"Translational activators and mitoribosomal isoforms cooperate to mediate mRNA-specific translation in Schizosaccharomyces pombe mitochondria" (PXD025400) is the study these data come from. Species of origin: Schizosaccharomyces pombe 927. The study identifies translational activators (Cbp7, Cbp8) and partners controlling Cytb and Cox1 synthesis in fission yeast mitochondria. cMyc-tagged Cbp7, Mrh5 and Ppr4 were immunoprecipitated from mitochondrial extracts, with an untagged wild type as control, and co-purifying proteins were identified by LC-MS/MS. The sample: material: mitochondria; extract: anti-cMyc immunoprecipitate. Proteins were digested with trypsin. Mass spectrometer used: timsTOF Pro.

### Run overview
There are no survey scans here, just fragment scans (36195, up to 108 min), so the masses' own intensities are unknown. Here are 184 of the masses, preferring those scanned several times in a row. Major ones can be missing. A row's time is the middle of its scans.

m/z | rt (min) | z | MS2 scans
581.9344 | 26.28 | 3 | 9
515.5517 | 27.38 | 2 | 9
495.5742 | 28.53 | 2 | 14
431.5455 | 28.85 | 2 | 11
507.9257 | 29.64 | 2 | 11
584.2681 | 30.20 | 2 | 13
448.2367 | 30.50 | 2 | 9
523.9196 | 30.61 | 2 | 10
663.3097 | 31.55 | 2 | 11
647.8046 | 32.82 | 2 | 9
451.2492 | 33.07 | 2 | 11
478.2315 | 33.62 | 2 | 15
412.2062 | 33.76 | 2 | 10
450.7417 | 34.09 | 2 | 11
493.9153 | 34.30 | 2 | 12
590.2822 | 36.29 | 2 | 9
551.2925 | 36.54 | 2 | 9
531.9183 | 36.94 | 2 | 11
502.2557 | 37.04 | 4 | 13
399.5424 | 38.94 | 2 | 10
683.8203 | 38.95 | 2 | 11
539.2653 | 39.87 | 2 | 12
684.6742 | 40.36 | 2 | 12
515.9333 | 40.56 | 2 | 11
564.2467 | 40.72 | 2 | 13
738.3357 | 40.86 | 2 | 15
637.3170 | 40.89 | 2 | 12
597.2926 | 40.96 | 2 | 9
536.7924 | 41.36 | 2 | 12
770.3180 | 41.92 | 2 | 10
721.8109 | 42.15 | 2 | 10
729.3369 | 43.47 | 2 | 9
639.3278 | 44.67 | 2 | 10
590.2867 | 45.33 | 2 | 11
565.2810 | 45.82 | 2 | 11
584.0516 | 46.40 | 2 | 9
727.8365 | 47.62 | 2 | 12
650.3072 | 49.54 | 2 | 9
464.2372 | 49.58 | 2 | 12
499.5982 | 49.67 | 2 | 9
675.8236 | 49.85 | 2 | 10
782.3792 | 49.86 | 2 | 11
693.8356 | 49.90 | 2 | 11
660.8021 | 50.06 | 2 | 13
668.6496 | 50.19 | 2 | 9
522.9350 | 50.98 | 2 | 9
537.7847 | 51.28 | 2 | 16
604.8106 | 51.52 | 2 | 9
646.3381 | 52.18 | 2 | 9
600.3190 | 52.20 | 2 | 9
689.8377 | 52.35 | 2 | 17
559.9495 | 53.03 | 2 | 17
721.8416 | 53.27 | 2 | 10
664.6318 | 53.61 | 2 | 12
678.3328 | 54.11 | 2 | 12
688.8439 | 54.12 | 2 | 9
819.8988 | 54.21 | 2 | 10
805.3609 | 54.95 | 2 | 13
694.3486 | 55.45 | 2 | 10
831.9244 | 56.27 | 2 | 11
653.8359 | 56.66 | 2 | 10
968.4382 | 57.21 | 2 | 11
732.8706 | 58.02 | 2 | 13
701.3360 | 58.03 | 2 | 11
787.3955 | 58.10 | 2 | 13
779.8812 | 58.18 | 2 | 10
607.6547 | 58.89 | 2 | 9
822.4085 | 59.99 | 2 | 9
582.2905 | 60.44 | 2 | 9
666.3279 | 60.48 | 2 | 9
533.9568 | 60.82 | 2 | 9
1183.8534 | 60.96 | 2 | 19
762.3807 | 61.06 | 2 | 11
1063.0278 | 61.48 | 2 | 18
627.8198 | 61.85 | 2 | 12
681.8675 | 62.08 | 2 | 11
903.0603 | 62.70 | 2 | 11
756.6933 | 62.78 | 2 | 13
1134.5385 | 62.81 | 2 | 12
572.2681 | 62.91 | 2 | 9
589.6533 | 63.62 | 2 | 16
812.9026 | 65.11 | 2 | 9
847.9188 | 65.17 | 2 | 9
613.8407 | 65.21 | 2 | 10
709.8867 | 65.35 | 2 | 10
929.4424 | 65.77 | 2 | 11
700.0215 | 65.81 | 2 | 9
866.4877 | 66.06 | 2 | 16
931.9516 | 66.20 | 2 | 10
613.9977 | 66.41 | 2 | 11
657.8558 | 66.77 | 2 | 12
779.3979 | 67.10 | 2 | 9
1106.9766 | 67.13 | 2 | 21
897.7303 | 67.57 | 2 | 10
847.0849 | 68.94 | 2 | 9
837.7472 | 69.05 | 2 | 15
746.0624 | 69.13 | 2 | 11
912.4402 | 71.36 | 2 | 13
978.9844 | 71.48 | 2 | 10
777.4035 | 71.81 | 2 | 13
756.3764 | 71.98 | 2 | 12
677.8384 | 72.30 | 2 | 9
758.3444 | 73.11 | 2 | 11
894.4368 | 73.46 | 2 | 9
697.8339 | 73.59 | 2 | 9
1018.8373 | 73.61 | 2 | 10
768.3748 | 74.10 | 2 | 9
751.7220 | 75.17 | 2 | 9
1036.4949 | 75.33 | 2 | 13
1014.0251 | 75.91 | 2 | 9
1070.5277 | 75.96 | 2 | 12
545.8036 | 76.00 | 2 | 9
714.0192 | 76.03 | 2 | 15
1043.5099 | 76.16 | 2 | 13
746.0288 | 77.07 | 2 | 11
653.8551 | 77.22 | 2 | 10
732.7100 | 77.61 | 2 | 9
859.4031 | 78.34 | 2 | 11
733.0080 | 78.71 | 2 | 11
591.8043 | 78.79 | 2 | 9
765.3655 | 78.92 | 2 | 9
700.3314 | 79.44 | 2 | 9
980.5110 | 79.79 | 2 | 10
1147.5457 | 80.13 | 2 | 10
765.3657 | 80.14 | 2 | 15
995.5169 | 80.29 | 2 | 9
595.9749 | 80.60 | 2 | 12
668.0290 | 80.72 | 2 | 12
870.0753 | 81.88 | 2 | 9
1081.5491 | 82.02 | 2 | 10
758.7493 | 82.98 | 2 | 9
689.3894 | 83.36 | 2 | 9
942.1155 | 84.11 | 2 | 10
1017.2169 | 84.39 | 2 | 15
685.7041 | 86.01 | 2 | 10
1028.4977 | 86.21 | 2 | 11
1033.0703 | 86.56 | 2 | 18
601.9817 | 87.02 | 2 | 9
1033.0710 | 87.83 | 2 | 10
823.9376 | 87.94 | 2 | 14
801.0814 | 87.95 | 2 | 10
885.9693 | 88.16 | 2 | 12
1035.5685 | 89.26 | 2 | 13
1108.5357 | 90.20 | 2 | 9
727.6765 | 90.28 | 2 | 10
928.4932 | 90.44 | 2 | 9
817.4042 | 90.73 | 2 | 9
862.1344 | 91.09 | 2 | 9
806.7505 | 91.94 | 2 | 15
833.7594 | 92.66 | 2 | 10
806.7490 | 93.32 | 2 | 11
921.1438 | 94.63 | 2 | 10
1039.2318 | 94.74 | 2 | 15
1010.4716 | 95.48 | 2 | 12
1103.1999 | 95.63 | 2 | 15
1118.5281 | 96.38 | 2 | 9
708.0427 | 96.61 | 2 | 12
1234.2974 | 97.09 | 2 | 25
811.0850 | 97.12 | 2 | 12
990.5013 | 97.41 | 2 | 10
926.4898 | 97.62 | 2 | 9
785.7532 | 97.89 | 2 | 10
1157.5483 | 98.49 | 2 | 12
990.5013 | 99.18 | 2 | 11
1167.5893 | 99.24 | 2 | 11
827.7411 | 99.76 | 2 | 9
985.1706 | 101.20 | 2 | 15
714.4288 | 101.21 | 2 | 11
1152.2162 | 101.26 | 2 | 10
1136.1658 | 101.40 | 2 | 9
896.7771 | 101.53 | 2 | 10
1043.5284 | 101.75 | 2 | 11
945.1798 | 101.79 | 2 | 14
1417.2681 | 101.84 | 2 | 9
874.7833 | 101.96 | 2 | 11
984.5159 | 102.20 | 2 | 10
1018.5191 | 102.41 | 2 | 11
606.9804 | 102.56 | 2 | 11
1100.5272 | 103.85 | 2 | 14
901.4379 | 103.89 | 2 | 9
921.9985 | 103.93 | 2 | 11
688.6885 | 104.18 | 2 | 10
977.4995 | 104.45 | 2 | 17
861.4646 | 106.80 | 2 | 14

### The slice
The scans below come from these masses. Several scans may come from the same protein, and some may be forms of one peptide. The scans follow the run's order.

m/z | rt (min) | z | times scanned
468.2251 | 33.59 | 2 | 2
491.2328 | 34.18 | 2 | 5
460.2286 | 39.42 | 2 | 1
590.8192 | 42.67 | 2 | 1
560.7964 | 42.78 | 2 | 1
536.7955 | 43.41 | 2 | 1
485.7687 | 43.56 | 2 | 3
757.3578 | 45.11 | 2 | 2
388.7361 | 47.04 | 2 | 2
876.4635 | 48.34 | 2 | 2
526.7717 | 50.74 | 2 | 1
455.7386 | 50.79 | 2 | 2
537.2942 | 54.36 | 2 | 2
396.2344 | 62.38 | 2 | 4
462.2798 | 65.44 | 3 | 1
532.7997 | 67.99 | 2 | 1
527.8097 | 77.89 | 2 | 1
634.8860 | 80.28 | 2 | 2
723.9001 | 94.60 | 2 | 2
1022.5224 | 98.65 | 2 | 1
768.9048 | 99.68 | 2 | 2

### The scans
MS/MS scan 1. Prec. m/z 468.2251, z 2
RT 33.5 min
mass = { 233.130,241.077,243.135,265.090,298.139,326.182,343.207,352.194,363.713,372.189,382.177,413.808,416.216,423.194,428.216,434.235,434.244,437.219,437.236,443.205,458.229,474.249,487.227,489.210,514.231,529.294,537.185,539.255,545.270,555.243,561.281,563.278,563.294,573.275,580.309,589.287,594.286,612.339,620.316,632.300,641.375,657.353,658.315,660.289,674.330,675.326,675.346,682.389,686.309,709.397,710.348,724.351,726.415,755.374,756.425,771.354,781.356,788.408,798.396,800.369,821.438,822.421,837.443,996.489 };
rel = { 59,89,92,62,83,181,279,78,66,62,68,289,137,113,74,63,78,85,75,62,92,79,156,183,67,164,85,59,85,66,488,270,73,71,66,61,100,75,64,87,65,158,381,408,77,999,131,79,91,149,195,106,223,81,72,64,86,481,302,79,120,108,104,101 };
Interpretation: M[Oxidation]LNSMPAR
Confidence: confident, 99%
Source protein: Peroxisomal biogenesis factor 11 (pex11, Q10333)
Fragment annotation: 233.13 is a2, 326.18 is y3-NH3, 343.21 is y3, 474.25 is y4, 561.28 is y5, 675.33 is y6, 788.41 is y7

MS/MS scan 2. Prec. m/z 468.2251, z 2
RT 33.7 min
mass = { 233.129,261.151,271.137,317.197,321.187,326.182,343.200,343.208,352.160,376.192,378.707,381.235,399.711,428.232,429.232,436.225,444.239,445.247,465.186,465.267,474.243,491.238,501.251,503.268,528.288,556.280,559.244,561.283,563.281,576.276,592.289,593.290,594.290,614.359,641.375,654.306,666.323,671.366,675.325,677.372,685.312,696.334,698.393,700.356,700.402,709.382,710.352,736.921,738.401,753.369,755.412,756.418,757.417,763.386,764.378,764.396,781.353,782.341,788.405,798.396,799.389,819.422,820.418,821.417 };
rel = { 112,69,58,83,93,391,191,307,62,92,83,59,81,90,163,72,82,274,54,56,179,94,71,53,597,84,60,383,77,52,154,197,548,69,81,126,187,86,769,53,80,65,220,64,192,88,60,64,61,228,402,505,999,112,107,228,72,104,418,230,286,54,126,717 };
Same precursor as scan 1 and at about the same time. The peaks in common include that scan's y3, y4, y5, y6 and y7.
Interpretation: M[Oxidation]LNSMPAR
Confidence: confident, 99%
Source protein: Peroxisomal biogenesis factor 11 (pex11, Q10333)
Fragment annotation: 233.13 is a2, 326.18 is y3-NH3, 343.21 is y3, 436.23 is precursor-CH4SO²⁺, 474.24 is y4, 561.28 is y5, 675.33 is y6, 788.41 is y7

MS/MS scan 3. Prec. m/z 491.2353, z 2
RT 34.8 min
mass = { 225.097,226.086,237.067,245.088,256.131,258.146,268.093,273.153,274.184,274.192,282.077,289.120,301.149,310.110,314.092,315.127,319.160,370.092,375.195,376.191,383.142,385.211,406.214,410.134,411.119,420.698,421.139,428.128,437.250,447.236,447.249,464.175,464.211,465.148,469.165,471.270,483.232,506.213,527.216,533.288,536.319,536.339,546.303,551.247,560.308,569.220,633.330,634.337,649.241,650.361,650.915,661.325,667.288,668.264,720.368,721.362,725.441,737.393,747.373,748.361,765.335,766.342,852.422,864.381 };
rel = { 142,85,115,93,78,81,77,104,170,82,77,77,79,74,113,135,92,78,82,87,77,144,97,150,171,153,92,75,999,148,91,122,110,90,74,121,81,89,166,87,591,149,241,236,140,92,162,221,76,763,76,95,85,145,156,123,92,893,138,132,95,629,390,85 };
Interpretation: EDSNVYVR
Confidence: confident, 99%
Source protein: C-1-tetrahydrofolate synthase, mitochondrial (ade9, O43007) (or a close relative)
Fragment annotation: 274.18 is y2, 301.15 is int. SNV, 437.25 is y3, 464.21 is int. SNVY, 536.32 is y4, 633.33 is y5-NH3, 650.36 is y5, 720.37 is y6-NH3, 737.39 is y6, 852.42 is y7

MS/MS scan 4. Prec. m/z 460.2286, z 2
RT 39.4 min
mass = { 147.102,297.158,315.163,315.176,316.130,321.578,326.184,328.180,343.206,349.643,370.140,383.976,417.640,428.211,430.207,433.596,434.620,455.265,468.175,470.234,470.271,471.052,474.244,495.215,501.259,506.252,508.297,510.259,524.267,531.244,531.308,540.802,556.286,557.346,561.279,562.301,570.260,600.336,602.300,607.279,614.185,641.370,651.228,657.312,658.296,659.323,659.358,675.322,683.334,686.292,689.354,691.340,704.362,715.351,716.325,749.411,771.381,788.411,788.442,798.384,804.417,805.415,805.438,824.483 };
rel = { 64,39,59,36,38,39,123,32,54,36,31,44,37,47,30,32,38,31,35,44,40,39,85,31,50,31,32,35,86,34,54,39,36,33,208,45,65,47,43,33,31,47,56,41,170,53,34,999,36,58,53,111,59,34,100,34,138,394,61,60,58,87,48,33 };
Relative to scan 1, the neutral mass is about 15.99 Da lighter. The peaks in common include that scan's y3, y4, y5, y6 and y7.
Interpretation: MLNSMPAR
Confidence: confident, 99%
Source protein: Peroxisomal biogenesis factor 11 (pex11, Q10333)
Fragment annotation: 315.16 is int. LNS, 316.13 is int. SMP, 326.18 is y3-NH3, 343.21 is y3, 474.24 is y4, 561.28 is y5, 657.31 is y6-H2O, 658.30 is y6-NH3, 675.32 is y6, 771.38 is y7-NH3, 788.41 is y7

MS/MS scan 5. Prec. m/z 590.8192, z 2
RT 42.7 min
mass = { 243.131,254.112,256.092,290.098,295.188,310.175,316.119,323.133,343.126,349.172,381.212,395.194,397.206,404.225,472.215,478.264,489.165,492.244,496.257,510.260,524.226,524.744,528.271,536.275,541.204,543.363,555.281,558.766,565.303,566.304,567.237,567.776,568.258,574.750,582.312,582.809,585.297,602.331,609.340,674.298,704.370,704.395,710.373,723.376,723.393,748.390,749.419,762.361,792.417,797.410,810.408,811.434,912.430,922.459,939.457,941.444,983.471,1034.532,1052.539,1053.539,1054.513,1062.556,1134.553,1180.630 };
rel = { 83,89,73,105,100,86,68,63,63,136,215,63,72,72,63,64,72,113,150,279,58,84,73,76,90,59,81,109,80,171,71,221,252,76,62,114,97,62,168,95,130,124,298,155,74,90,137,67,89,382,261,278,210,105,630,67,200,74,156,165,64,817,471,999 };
Interpretation: KLESNISFSR
Confidence: confident, 99%
Source protein: Peroxisomal biogenesis factor 11 (pex11, Q10333)
Fragment annotation: 496.26 is y4, 555.28 is b5-NH3, 582.31 is precursor-NH3²⁺, 609.34 is y5, 723.38 is y6, 810.41 is y7, 939.46 is y8, 1034.53 is y9-H2O, 1052.54 is y9, 1053.54 is y9 M+1, 1180.63 is precursor

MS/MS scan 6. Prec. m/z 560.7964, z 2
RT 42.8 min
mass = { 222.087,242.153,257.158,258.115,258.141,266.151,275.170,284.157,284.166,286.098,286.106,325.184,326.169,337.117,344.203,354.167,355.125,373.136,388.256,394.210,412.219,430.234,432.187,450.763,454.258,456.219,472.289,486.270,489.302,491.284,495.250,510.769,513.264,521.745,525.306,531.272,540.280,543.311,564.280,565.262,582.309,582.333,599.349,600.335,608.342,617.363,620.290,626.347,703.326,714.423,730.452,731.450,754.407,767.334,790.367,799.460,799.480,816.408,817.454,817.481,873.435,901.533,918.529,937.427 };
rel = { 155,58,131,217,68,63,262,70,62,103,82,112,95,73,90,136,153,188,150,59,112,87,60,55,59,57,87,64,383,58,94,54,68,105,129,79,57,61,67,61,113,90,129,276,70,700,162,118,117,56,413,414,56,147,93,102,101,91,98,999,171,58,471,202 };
Interpretation: DSTSLQTLQK
Confidence: confident, 99%
Source protein: Peroxisomal biogenesis factor 11 (pex11, Q10333)
Fragment annotation: 275.17 is y2, 286.11 is b3-H2O, 373.14 is b4-H2O, 388.26 is y3, 430.23 is int. TSLQ, 450.76 is y8-H2O²⁺, 489.30 is y4, 599.35 is y5-H2O, 600.34 is y5-NH3, 617.36 is y5, 730.45 is y6, 817.48 is y7, 918.53 is y8

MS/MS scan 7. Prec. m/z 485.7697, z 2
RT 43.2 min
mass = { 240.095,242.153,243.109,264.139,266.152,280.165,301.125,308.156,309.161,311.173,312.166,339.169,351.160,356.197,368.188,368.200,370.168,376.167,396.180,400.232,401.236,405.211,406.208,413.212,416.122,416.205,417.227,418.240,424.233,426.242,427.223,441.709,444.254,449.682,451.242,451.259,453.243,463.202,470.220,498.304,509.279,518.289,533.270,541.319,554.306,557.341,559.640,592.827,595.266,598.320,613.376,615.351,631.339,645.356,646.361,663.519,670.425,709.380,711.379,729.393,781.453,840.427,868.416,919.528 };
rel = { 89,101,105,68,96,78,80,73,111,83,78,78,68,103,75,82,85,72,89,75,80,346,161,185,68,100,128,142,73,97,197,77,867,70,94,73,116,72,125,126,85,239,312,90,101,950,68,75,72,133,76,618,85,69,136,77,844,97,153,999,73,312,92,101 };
Interpretation: LQNPLSGNK
Confidence: confident, 99%
Source protein: Peroxisomal biogenesis factor 11 (pex11, Q10333)
Fragment annotation: 242.15 is b2, 339.17 is b3-NH3, 356.20 is b3, 405.21 is y4, 453.24 is b4, 518.29 is y5, 598.32 is y6-NH3, 615.35 is y6, 711.38 is y7-H2O, 729.39 is y7, 840.43 is y8-NH3

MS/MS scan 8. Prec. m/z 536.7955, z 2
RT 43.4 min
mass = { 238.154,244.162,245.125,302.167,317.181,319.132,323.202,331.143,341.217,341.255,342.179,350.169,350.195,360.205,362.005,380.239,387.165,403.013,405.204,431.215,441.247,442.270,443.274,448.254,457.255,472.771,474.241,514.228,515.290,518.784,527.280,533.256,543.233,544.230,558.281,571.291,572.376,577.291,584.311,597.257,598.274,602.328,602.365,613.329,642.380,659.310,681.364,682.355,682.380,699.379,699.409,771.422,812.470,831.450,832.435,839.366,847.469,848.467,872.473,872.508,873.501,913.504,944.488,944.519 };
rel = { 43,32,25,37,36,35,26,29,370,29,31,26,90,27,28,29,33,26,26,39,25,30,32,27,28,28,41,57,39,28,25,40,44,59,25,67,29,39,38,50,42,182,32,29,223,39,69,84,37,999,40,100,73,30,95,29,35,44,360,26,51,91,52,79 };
Interpretation: TVTESITPPK
Confidence: confident, 99%
Source protein: C-1-tetrahydrofolate synthase, mitochondrial (ade9, O43007)
Fragment annotation: 244.16 is y2, 302.17 is b3, 341.22 is y3, 431.22 is b4, 442.27 is y4, 613.33 is b6-H2O, 642.38 is y6, 771.42 is y7, 872.47 is y8

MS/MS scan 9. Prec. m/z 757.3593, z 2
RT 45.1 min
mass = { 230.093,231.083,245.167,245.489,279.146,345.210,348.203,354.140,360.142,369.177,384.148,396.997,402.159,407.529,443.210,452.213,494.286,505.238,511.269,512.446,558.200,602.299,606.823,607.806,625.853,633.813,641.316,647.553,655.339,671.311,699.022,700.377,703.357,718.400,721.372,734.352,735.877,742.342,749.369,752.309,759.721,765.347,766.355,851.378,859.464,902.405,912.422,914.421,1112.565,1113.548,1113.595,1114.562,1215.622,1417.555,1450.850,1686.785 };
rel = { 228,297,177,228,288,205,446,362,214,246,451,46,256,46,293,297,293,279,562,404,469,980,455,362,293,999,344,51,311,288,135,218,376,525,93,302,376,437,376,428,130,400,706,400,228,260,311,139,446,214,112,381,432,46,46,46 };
Interpretation: NDATPIHYPC[Carbamidomethyl]TPK
Confidence: confident, 99%
Source protein: C-1-tetrahydrofolate synthase, mitochondrial (ade9, O43007)
Fragment annotation: 345.21 is y3, 348.20 is int. PIH, 384.15 is b4-H2O, 402.16 is b4, 505.24 is y4, 602.30 is y5, 633.81 is y11-H2O²⁺, 749.37 is b7, 765.35 is y6, 902.41 is y7, 912.42 is b8, 1112.57 is y9

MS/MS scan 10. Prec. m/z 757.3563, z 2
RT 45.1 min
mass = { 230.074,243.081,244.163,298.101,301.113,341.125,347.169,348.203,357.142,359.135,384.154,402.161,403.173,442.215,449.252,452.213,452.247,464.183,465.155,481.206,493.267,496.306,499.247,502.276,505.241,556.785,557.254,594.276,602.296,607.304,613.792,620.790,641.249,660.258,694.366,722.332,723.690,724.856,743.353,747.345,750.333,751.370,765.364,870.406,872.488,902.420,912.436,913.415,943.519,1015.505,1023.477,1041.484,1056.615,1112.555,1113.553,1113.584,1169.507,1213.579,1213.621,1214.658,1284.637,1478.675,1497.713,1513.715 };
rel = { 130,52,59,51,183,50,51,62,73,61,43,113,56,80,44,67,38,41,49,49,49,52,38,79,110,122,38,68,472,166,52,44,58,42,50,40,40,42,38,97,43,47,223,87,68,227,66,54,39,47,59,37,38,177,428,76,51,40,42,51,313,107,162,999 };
The same precursor as scan 9 and at about the same time. Recurring here: that scan's b4, b8, y4, y5, y6, y7 and y9.
Interpretation: NDATPIHYPC[Carbamidomethyl]TPK
Confidence: confident, 99%
Source protein: C-1-tetrahydrofolate synthase, mitochondrial (ade9, O43007)
Fragment annotation: 230.07 is b2, 244.16 is y2, 301.11 is b3, 341.13 is int. PC[Carbamidomethyl]T-H2O, 348.20 is int. PIH, 359.14 is int. PC[Carbamidomethyl]T, 384.15 is b4-H2O, 402.16 is b4, 449.25 is int. TPIH, 481.21 is b5-H2O, 499.25 is y8-H2O²⁺, 505.24 is y4, 556.79 is y9²⁺, 602.30 is y5, 607.30 is y10²⁺, 747.35 is y6-H2O, 765.36 is y6, 902.42 is y7, 912.44 is b8, 1015.51 is y8, 1112.56 is y9, 1169.51 is b10, 1213.62 is y10, 1284.64 is y11, 1513.72 is precursor

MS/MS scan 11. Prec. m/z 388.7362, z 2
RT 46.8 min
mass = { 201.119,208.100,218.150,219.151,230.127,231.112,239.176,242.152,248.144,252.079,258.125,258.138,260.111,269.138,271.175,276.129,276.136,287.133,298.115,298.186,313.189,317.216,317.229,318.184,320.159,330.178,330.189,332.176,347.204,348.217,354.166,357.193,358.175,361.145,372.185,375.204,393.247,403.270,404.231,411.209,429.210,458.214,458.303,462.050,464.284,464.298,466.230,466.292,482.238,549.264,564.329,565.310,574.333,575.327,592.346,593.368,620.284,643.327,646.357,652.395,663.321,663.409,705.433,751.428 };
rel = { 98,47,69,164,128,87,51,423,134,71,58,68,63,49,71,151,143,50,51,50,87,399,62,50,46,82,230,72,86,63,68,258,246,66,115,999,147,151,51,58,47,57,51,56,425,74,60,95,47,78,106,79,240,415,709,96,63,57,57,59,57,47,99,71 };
Interpretation: ALQFVAK
Confidence: confident, 99%
Source protein: Peroxisomal biogenesis factor 11 (pex11, Q10333)
Fragment annotation: 218.15 is y2, 313.19 is b3, 317.22 is y3, 318.18 is int. FVA, 375.20 is int. QFV, 464.28 is y4, 575.33 is y5-NH3, 592.35 is y5, 705.43 is y6

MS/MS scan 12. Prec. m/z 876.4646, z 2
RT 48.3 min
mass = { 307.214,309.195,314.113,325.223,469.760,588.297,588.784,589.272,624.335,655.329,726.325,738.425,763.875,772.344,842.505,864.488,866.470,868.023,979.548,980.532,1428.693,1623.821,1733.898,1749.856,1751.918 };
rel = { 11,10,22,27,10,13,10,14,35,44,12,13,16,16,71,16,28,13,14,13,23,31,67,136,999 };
Interpretation: KPVPSDIEIANSQEPK
Confidence: fairly confident, 90%
Source protein: C-1-tetrahydrofolate synthase, mitochondrial (ade9, O43007)
Fragment annotation: 307.21 is b3-H2O, 325.22 is b3, 588.30 is y5, 624.34 is b6, 866.47 is b8, 979.55 is b9, 1623.82 is y15, 1751.92 is precursor

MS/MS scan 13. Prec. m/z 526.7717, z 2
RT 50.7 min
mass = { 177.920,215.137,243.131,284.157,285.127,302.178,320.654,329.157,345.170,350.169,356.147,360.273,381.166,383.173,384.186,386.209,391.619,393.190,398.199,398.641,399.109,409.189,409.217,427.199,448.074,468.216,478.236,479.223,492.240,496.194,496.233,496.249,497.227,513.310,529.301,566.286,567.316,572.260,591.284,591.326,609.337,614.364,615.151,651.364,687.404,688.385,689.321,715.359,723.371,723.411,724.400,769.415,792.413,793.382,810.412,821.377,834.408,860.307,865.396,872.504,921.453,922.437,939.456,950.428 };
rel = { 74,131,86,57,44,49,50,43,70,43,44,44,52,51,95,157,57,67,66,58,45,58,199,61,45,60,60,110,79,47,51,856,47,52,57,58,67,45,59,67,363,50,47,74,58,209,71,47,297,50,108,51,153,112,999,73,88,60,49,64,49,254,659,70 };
Against scan 5, the neutral mass is about 128.10 Da lighter. Shared peaks include that scan's y4, y5, y6, y7 and y8.
Interpretation: LESNISFSR
Confidence: confident, 99%
Source protein: Peroxisomal biogenesis factor 11 (pex11, Q10333)
Fragment annotation: 215.14 is a2, 243.13 is b2, 409.22 is y3, 478.24 is y4-H2O, 479.22 is y4-NH3, 496.25 is y4, 591.33 is y5-H2O, 609.34 is y5, 723.37 is y6, 792.41 is y7-H2O, 793.38 is y7-NH3, 810.41 is y7, 921.45 is y8-H2O, 922.44 is y8-NH3, 939.46 is y8

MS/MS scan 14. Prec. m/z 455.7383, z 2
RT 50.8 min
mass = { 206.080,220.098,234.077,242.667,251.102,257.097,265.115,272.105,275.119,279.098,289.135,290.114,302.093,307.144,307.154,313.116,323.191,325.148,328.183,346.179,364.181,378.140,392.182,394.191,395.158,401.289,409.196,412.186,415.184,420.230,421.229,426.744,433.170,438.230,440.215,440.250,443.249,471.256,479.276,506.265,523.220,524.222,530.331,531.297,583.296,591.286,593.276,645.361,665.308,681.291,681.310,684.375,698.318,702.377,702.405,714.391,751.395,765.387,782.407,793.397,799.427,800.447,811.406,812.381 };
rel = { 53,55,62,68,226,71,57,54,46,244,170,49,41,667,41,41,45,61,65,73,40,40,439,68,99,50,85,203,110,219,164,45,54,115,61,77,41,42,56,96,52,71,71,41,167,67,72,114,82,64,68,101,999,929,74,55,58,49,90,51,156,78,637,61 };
Interpretation: VLDYIC[Carbamidomethyl]K
Confidence: confident, 99%
Source protein: Peroxisomal biogenesis factor 11 (pex11, Q10333)
Fragment annotation: 289.14 is y2-H2O, 290.11 is y2-NH3, 307.14 is y2, 328.18 is b3, 392.18 is int. LDY, 420.23 is y3, 583.30 is y4, 681.29 is y5-NH3, 698.32 is y5, 793.40 is y6-H2O, 811.41 is y6

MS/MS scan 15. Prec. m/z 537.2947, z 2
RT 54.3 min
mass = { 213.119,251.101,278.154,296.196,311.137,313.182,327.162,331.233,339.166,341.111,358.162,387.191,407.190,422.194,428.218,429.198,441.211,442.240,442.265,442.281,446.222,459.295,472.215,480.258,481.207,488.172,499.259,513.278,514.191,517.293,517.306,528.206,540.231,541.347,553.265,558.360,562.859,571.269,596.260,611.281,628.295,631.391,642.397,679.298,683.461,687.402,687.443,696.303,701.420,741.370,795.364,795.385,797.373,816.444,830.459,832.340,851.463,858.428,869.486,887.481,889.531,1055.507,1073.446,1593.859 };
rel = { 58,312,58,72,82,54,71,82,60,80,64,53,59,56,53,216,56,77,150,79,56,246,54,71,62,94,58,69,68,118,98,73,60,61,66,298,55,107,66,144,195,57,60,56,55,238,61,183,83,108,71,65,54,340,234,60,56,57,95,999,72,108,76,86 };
Interpretation: SVAEEVQALK
Confidence: confident, 99%
Source protein: C-1-tetrahydrofolate synthase, mitochondrial (ade9, O43007)
Fragment annotation: 331.23 is y3, 358.16 is int. EEV, 429.20 is int. VAEE, 442.27 is y4-NH3, 459.30 is y4, 558.36 is y5, 687.40 is y6, 797.37 is b8-NH3, 816.44 is y7, 887.48 is y8

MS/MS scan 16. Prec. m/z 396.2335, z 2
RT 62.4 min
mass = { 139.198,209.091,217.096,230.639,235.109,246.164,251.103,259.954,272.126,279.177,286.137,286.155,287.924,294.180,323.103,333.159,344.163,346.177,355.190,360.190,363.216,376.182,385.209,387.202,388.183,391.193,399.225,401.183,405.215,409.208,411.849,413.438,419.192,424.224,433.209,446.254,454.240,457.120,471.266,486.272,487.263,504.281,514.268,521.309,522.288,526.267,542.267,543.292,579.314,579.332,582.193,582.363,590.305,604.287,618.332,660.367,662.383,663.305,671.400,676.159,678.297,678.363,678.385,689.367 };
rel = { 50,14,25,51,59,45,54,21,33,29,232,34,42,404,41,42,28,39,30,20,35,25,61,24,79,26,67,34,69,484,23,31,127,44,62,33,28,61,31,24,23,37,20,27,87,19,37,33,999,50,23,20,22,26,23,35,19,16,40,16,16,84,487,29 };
Interpretation: LVGIDFK
Confidence: confident, 99%
Source protein: C-1-tetrahydrofolate synthase, mitochondrial (ade9, O43007)
Fragment annotation: 294.18 is y2, 385.21 is int. VGID, 391.19 is y3-H2O, 409.21 is y3, 433.21 is int. GIDF, 504.28 is y4-H2O, 522.29 is y4, 579.31 is y5, 660.37 is y6-H2O, 678.39 is y6

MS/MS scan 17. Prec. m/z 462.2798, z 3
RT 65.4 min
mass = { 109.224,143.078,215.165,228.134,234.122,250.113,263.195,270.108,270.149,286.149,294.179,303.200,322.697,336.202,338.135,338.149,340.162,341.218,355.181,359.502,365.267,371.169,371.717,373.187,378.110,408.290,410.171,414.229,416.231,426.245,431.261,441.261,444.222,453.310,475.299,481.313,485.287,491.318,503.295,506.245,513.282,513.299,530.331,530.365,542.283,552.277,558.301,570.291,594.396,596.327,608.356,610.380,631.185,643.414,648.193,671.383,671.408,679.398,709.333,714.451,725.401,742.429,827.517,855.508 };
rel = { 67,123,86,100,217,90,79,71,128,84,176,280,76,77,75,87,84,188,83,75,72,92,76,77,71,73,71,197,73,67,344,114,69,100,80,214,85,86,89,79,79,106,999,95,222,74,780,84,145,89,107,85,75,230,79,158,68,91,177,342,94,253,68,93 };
Interpretation: NFKPALAIVQVGK
Confidence: confident, 99%
Source protein: C-1-tetrahydrofolate synthase, mitochondrial (ade9, O43007)
Fragment annotation: 228.13 is int. VQ, 234.12 is a2, 303.20 is y3, 336.20 is b6²⁺, 341.22 is int. IVQ, 371.72 is b7²⁺, 373.19 is b3-NH3, 431.26 is y4, 513.30 is y5-NH3, 530.33 is y5, 558.30 is b5, 643.41 is y6, 671.38 is b6, 714.45 is y7, 725.40 is b7-NH3, 742.43 is b7, 827.52 is a8, 855.51 is b8

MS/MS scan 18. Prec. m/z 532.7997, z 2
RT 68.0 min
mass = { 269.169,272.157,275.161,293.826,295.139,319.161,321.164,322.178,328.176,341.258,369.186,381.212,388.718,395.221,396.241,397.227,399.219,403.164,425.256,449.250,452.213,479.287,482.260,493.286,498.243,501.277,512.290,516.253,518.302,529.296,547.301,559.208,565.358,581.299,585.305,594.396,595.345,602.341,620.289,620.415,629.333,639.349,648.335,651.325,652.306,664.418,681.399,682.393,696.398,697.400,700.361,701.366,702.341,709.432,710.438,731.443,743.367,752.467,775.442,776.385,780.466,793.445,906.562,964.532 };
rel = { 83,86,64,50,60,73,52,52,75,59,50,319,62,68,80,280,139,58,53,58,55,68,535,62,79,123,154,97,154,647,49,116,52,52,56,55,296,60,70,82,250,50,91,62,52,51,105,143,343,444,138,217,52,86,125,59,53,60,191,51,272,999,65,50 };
Interpretation: SALPTISFTK
Confidence: fairly confident, 90%
Source protein: Peroxisomal biogenesis factor 11 (pex11, Q10333)
Fragment annotation: 397.23 is y7²⁺, 482.26 is y4, 595.35 is y5, 696.40 is y6, 775.44 is y7-H2O, 793.45 is y7

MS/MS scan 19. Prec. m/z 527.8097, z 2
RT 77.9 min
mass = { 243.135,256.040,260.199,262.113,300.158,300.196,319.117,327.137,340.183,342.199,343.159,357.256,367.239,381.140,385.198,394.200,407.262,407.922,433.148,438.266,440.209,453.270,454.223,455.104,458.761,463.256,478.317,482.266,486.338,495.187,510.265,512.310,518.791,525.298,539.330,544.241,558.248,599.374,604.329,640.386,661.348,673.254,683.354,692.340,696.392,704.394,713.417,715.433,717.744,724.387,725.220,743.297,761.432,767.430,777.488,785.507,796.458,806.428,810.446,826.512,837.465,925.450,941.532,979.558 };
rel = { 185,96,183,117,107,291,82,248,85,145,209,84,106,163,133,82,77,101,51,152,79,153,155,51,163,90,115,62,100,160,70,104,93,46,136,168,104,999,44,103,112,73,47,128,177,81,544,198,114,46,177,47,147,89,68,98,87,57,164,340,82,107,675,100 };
Interpretation: IDLNPLELK
Confidence: confident, 99%
Source protein: C-1-tetrahydrofolate synthase, mitochondrial (ade9, O43007)
Fragment annotation: 260.20 is y2, 300.20 is y5²⁺, 342.20 is b3, 343.16 is int. DLN, 453.27 is int. PLEL, 599.37 is y5, 696.39 is y6-NH3, 713.42 is y6, 826.51 is y7, 941.53 is y8

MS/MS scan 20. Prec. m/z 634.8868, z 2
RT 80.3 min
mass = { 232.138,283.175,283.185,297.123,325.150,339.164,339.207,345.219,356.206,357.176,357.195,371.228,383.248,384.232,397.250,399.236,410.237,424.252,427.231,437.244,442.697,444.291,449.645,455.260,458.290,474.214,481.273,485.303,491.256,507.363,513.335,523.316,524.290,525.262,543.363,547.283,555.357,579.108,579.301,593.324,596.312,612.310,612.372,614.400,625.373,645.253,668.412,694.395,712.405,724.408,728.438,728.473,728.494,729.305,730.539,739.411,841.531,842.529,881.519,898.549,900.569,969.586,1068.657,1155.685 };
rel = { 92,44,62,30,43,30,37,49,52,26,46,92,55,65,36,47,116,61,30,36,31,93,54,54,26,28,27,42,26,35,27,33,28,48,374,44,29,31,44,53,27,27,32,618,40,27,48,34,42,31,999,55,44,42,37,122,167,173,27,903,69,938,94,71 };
Interpretation: ISVAGLNAVVLGR
Confidence: confident, 99%
Source protein: C-1-tetrahydrofolate synthase, mitochondrial (ade9, O43007)
Fragment annotation: 232.14 is y2, 345.22 is y3, 356.21 is y7-NH3²⁺, 371.23 is b4, 410.24 is b5-H2O, 444.29 is y4, 485.30 is y10²⁺, 523.32 is b6-H2O, 543.36 is y5, 614.40 is y6, 728.44 is y7, 841.53 is y8, 842.53 is y8 M+1, 881.52 is y9-NH3, 898.55 is y9, 969.59 is y10, 1068.66 is y11, 1155.69 is y12

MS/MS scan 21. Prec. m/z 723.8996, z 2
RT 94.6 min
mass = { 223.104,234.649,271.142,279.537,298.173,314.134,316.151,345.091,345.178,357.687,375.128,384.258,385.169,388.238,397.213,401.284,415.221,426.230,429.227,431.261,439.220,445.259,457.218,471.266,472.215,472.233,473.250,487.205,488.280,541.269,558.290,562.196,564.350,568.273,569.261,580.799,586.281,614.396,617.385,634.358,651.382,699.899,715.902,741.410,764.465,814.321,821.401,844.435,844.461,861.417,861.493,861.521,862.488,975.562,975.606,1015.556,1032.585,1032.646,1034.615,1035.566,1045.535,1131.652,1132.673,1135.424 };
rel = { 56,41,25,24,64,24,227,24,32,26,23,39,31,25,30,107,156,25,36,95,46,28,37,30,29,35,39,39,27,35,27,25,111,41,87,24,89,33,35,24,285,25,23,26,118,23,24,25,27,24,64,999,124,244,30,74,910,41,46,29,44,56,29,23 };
Interpretation: SDIVGNPISYLLR
Confidence: confident, 99%
Source protein: C-1-tetrahydrofolate synthase, mitochondrial (ade9, O43007)
Fragment annotation: 271.14 is int. VGN, 298.17 is int. PIS, 316.15 is b3, 384.26 is y3-NH3, 397.21 is b4-H2O, 401.28 is y3, 415.22 is b4, 431.26 is y7²⁺, 472.23 is b5, 488.28 is y8²⁺, 558.29 is a6, 564.35 is y4, 568.27 is b6-H2O, 569.26 is b6-NH3, 586.28 is b6, 634.36 is y5-NH3, 651.38 is y5, 764.47 is y6, 861.52 is y7, 975.56 is y8, 1015.56 is y9-NH3, 1032.59 is y9, 1131.65 is y10

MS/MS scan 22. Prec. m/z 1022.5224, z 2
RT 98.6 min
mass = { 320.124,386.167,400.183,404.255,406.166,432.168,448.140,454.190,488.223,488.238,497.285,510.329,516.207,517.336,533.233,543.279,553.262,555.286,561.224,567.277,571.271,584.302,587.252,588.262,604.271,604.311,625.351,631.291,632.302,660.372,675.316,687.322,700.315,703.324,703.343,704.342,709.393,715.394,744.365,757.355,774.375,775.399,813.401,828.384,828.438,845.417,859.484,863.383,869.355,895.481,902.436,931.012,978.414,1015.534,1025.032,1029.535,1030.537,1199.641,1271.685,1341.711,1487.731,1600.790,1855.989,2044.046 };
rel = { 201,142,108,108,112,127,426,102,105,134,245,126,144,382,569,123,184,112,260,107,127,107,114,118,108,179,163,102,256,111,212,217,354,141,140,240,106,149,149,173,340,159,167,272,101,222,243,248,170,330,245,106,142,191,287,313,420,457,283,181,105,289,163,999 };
Interpretation: VNDGFVAAAGITTSLMSVYK
Confidence: fairly confident, 90%
Source protein: Peroxisomal biogenesis factor 11 (pex11, Q10333)
Fragment annotation: 320.12 is int. DGF, 386.17 is b4, 516.21 is b5-NH3, 533.23 is b5, 604.31 is a6, 632.30 is b6, 703.34 is b7, 757.36 is b8-NH3, 774.38 is b8, 828.38 is b9-NH3, 845.42 is b9, 902.44 is b10, 1015.53 is b11, 1029.54 is y9, 1199.64 is y11, 1341.71 is y13, 2044.05 is precursor

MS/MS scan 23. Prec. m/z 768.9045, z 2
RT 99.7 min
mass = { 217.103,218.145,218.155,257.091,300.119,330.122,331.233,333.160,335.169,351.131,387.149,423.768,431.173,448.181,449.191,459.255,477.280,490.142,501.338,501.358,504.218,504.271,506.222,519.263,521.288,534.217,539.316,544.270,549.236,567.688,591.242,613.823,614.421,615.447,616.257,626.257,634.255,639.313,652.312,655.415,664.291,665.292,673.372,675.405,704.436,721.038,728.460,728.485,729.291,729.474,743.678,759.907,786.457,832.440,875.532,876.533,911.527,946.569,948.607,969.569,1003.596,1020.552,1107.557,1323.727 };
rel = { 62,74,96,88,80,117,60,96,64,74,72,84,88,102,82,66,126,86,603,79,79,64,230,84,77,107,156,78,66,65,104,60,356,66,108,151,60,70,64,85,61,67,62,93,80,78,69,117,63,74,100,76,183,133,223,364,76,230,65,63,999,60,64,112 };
Interpretation: DVDGFGAFNIGLLAK
Confidence: confident, 99%
Source protein: C-1-tetrahydrofolate synthase, mitochondrial (ade9, O43007)
Fragment annotation: 331.23 is y3, 387.15 is b4, 501.34 is y5, 506.22 is a5, 534.22 is b5, 591.24 is b6, 614.42 is y6, 728.46 is y7, 875.53 is y8, 946.57 is y9, 1003.60 is y10

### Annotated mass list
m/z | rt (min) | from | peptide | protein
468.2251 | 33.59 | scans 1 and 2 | M[Oxidation]LNSMPAR | pex11
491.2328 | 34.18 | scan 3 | EDSNVYVR | ade9 (or a close relative)
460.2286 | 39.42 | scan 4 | MLNSMPAR | pex11
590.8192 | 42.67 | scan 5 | KLESNISFSR | pex11
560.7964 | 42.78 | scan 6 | DSTSLQTLQK | pex11
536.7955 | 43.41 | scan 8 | TVTESITPPK | ade9
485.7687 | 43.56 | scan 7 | LQNPLSGNK | pex11
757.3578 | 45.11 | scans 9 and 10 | NDATPIHYPC[Carbamidomethyl]TPK | ade9
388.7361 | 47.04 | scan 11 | ALQFVAK | pex11
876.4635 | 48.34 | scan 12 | KPVPSDIEIANSQEPK | ade9
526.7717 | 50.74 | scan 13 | LESNISFSR | pex11
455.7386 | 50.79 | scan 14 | VLDYIC[Carbamidomethyl]K | pex11
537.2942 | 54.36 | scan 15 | SVAEEVQALK | ade9
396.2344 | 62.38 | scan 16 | LVGIDFK | ade9
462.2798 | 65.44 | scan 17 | NFKPALAIVQVGK | ade9
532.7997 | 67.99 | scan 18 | SALPTISFTK | pex11
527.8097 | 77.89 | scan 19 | IDLNPLELK | ade9
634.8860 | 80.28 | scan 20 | ISVAGLNAVVLGR | ade9
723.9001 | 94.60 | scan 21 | SDIVGNPISYLLR | ade9
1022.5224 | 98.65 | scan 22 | VNDGFVAAAGITTSLMSVYK | pex11
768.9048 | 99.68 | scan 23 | DVDGFGAFNIGLLAK | ade9

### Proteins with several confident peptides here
- Scans 1, 2, 4, 5, 6, 7, 11, 13, 14, 18 and 22: 9 peptides of Peroxisomal biogenesis factor 11 (pex11, Q10333). These scans cover residues 16-23, 29-35, 56-65, 73-79, 87-105, 176-185 and 213-232 of its 238 residues.
- Scans 3, 8, 9, 10, 12, 15, 16, 17, 19, 20, 21 and 23: 11 peptides of C-1-tetrahydrofolate synthase, mitochondrial (ade9, O43007). These scans cover residues 51-60, 65-77, 79-86, 94-100, 143-180, 191-216 and 330-354 of its 972 residues. 1 of the peptides could also come from a close relative.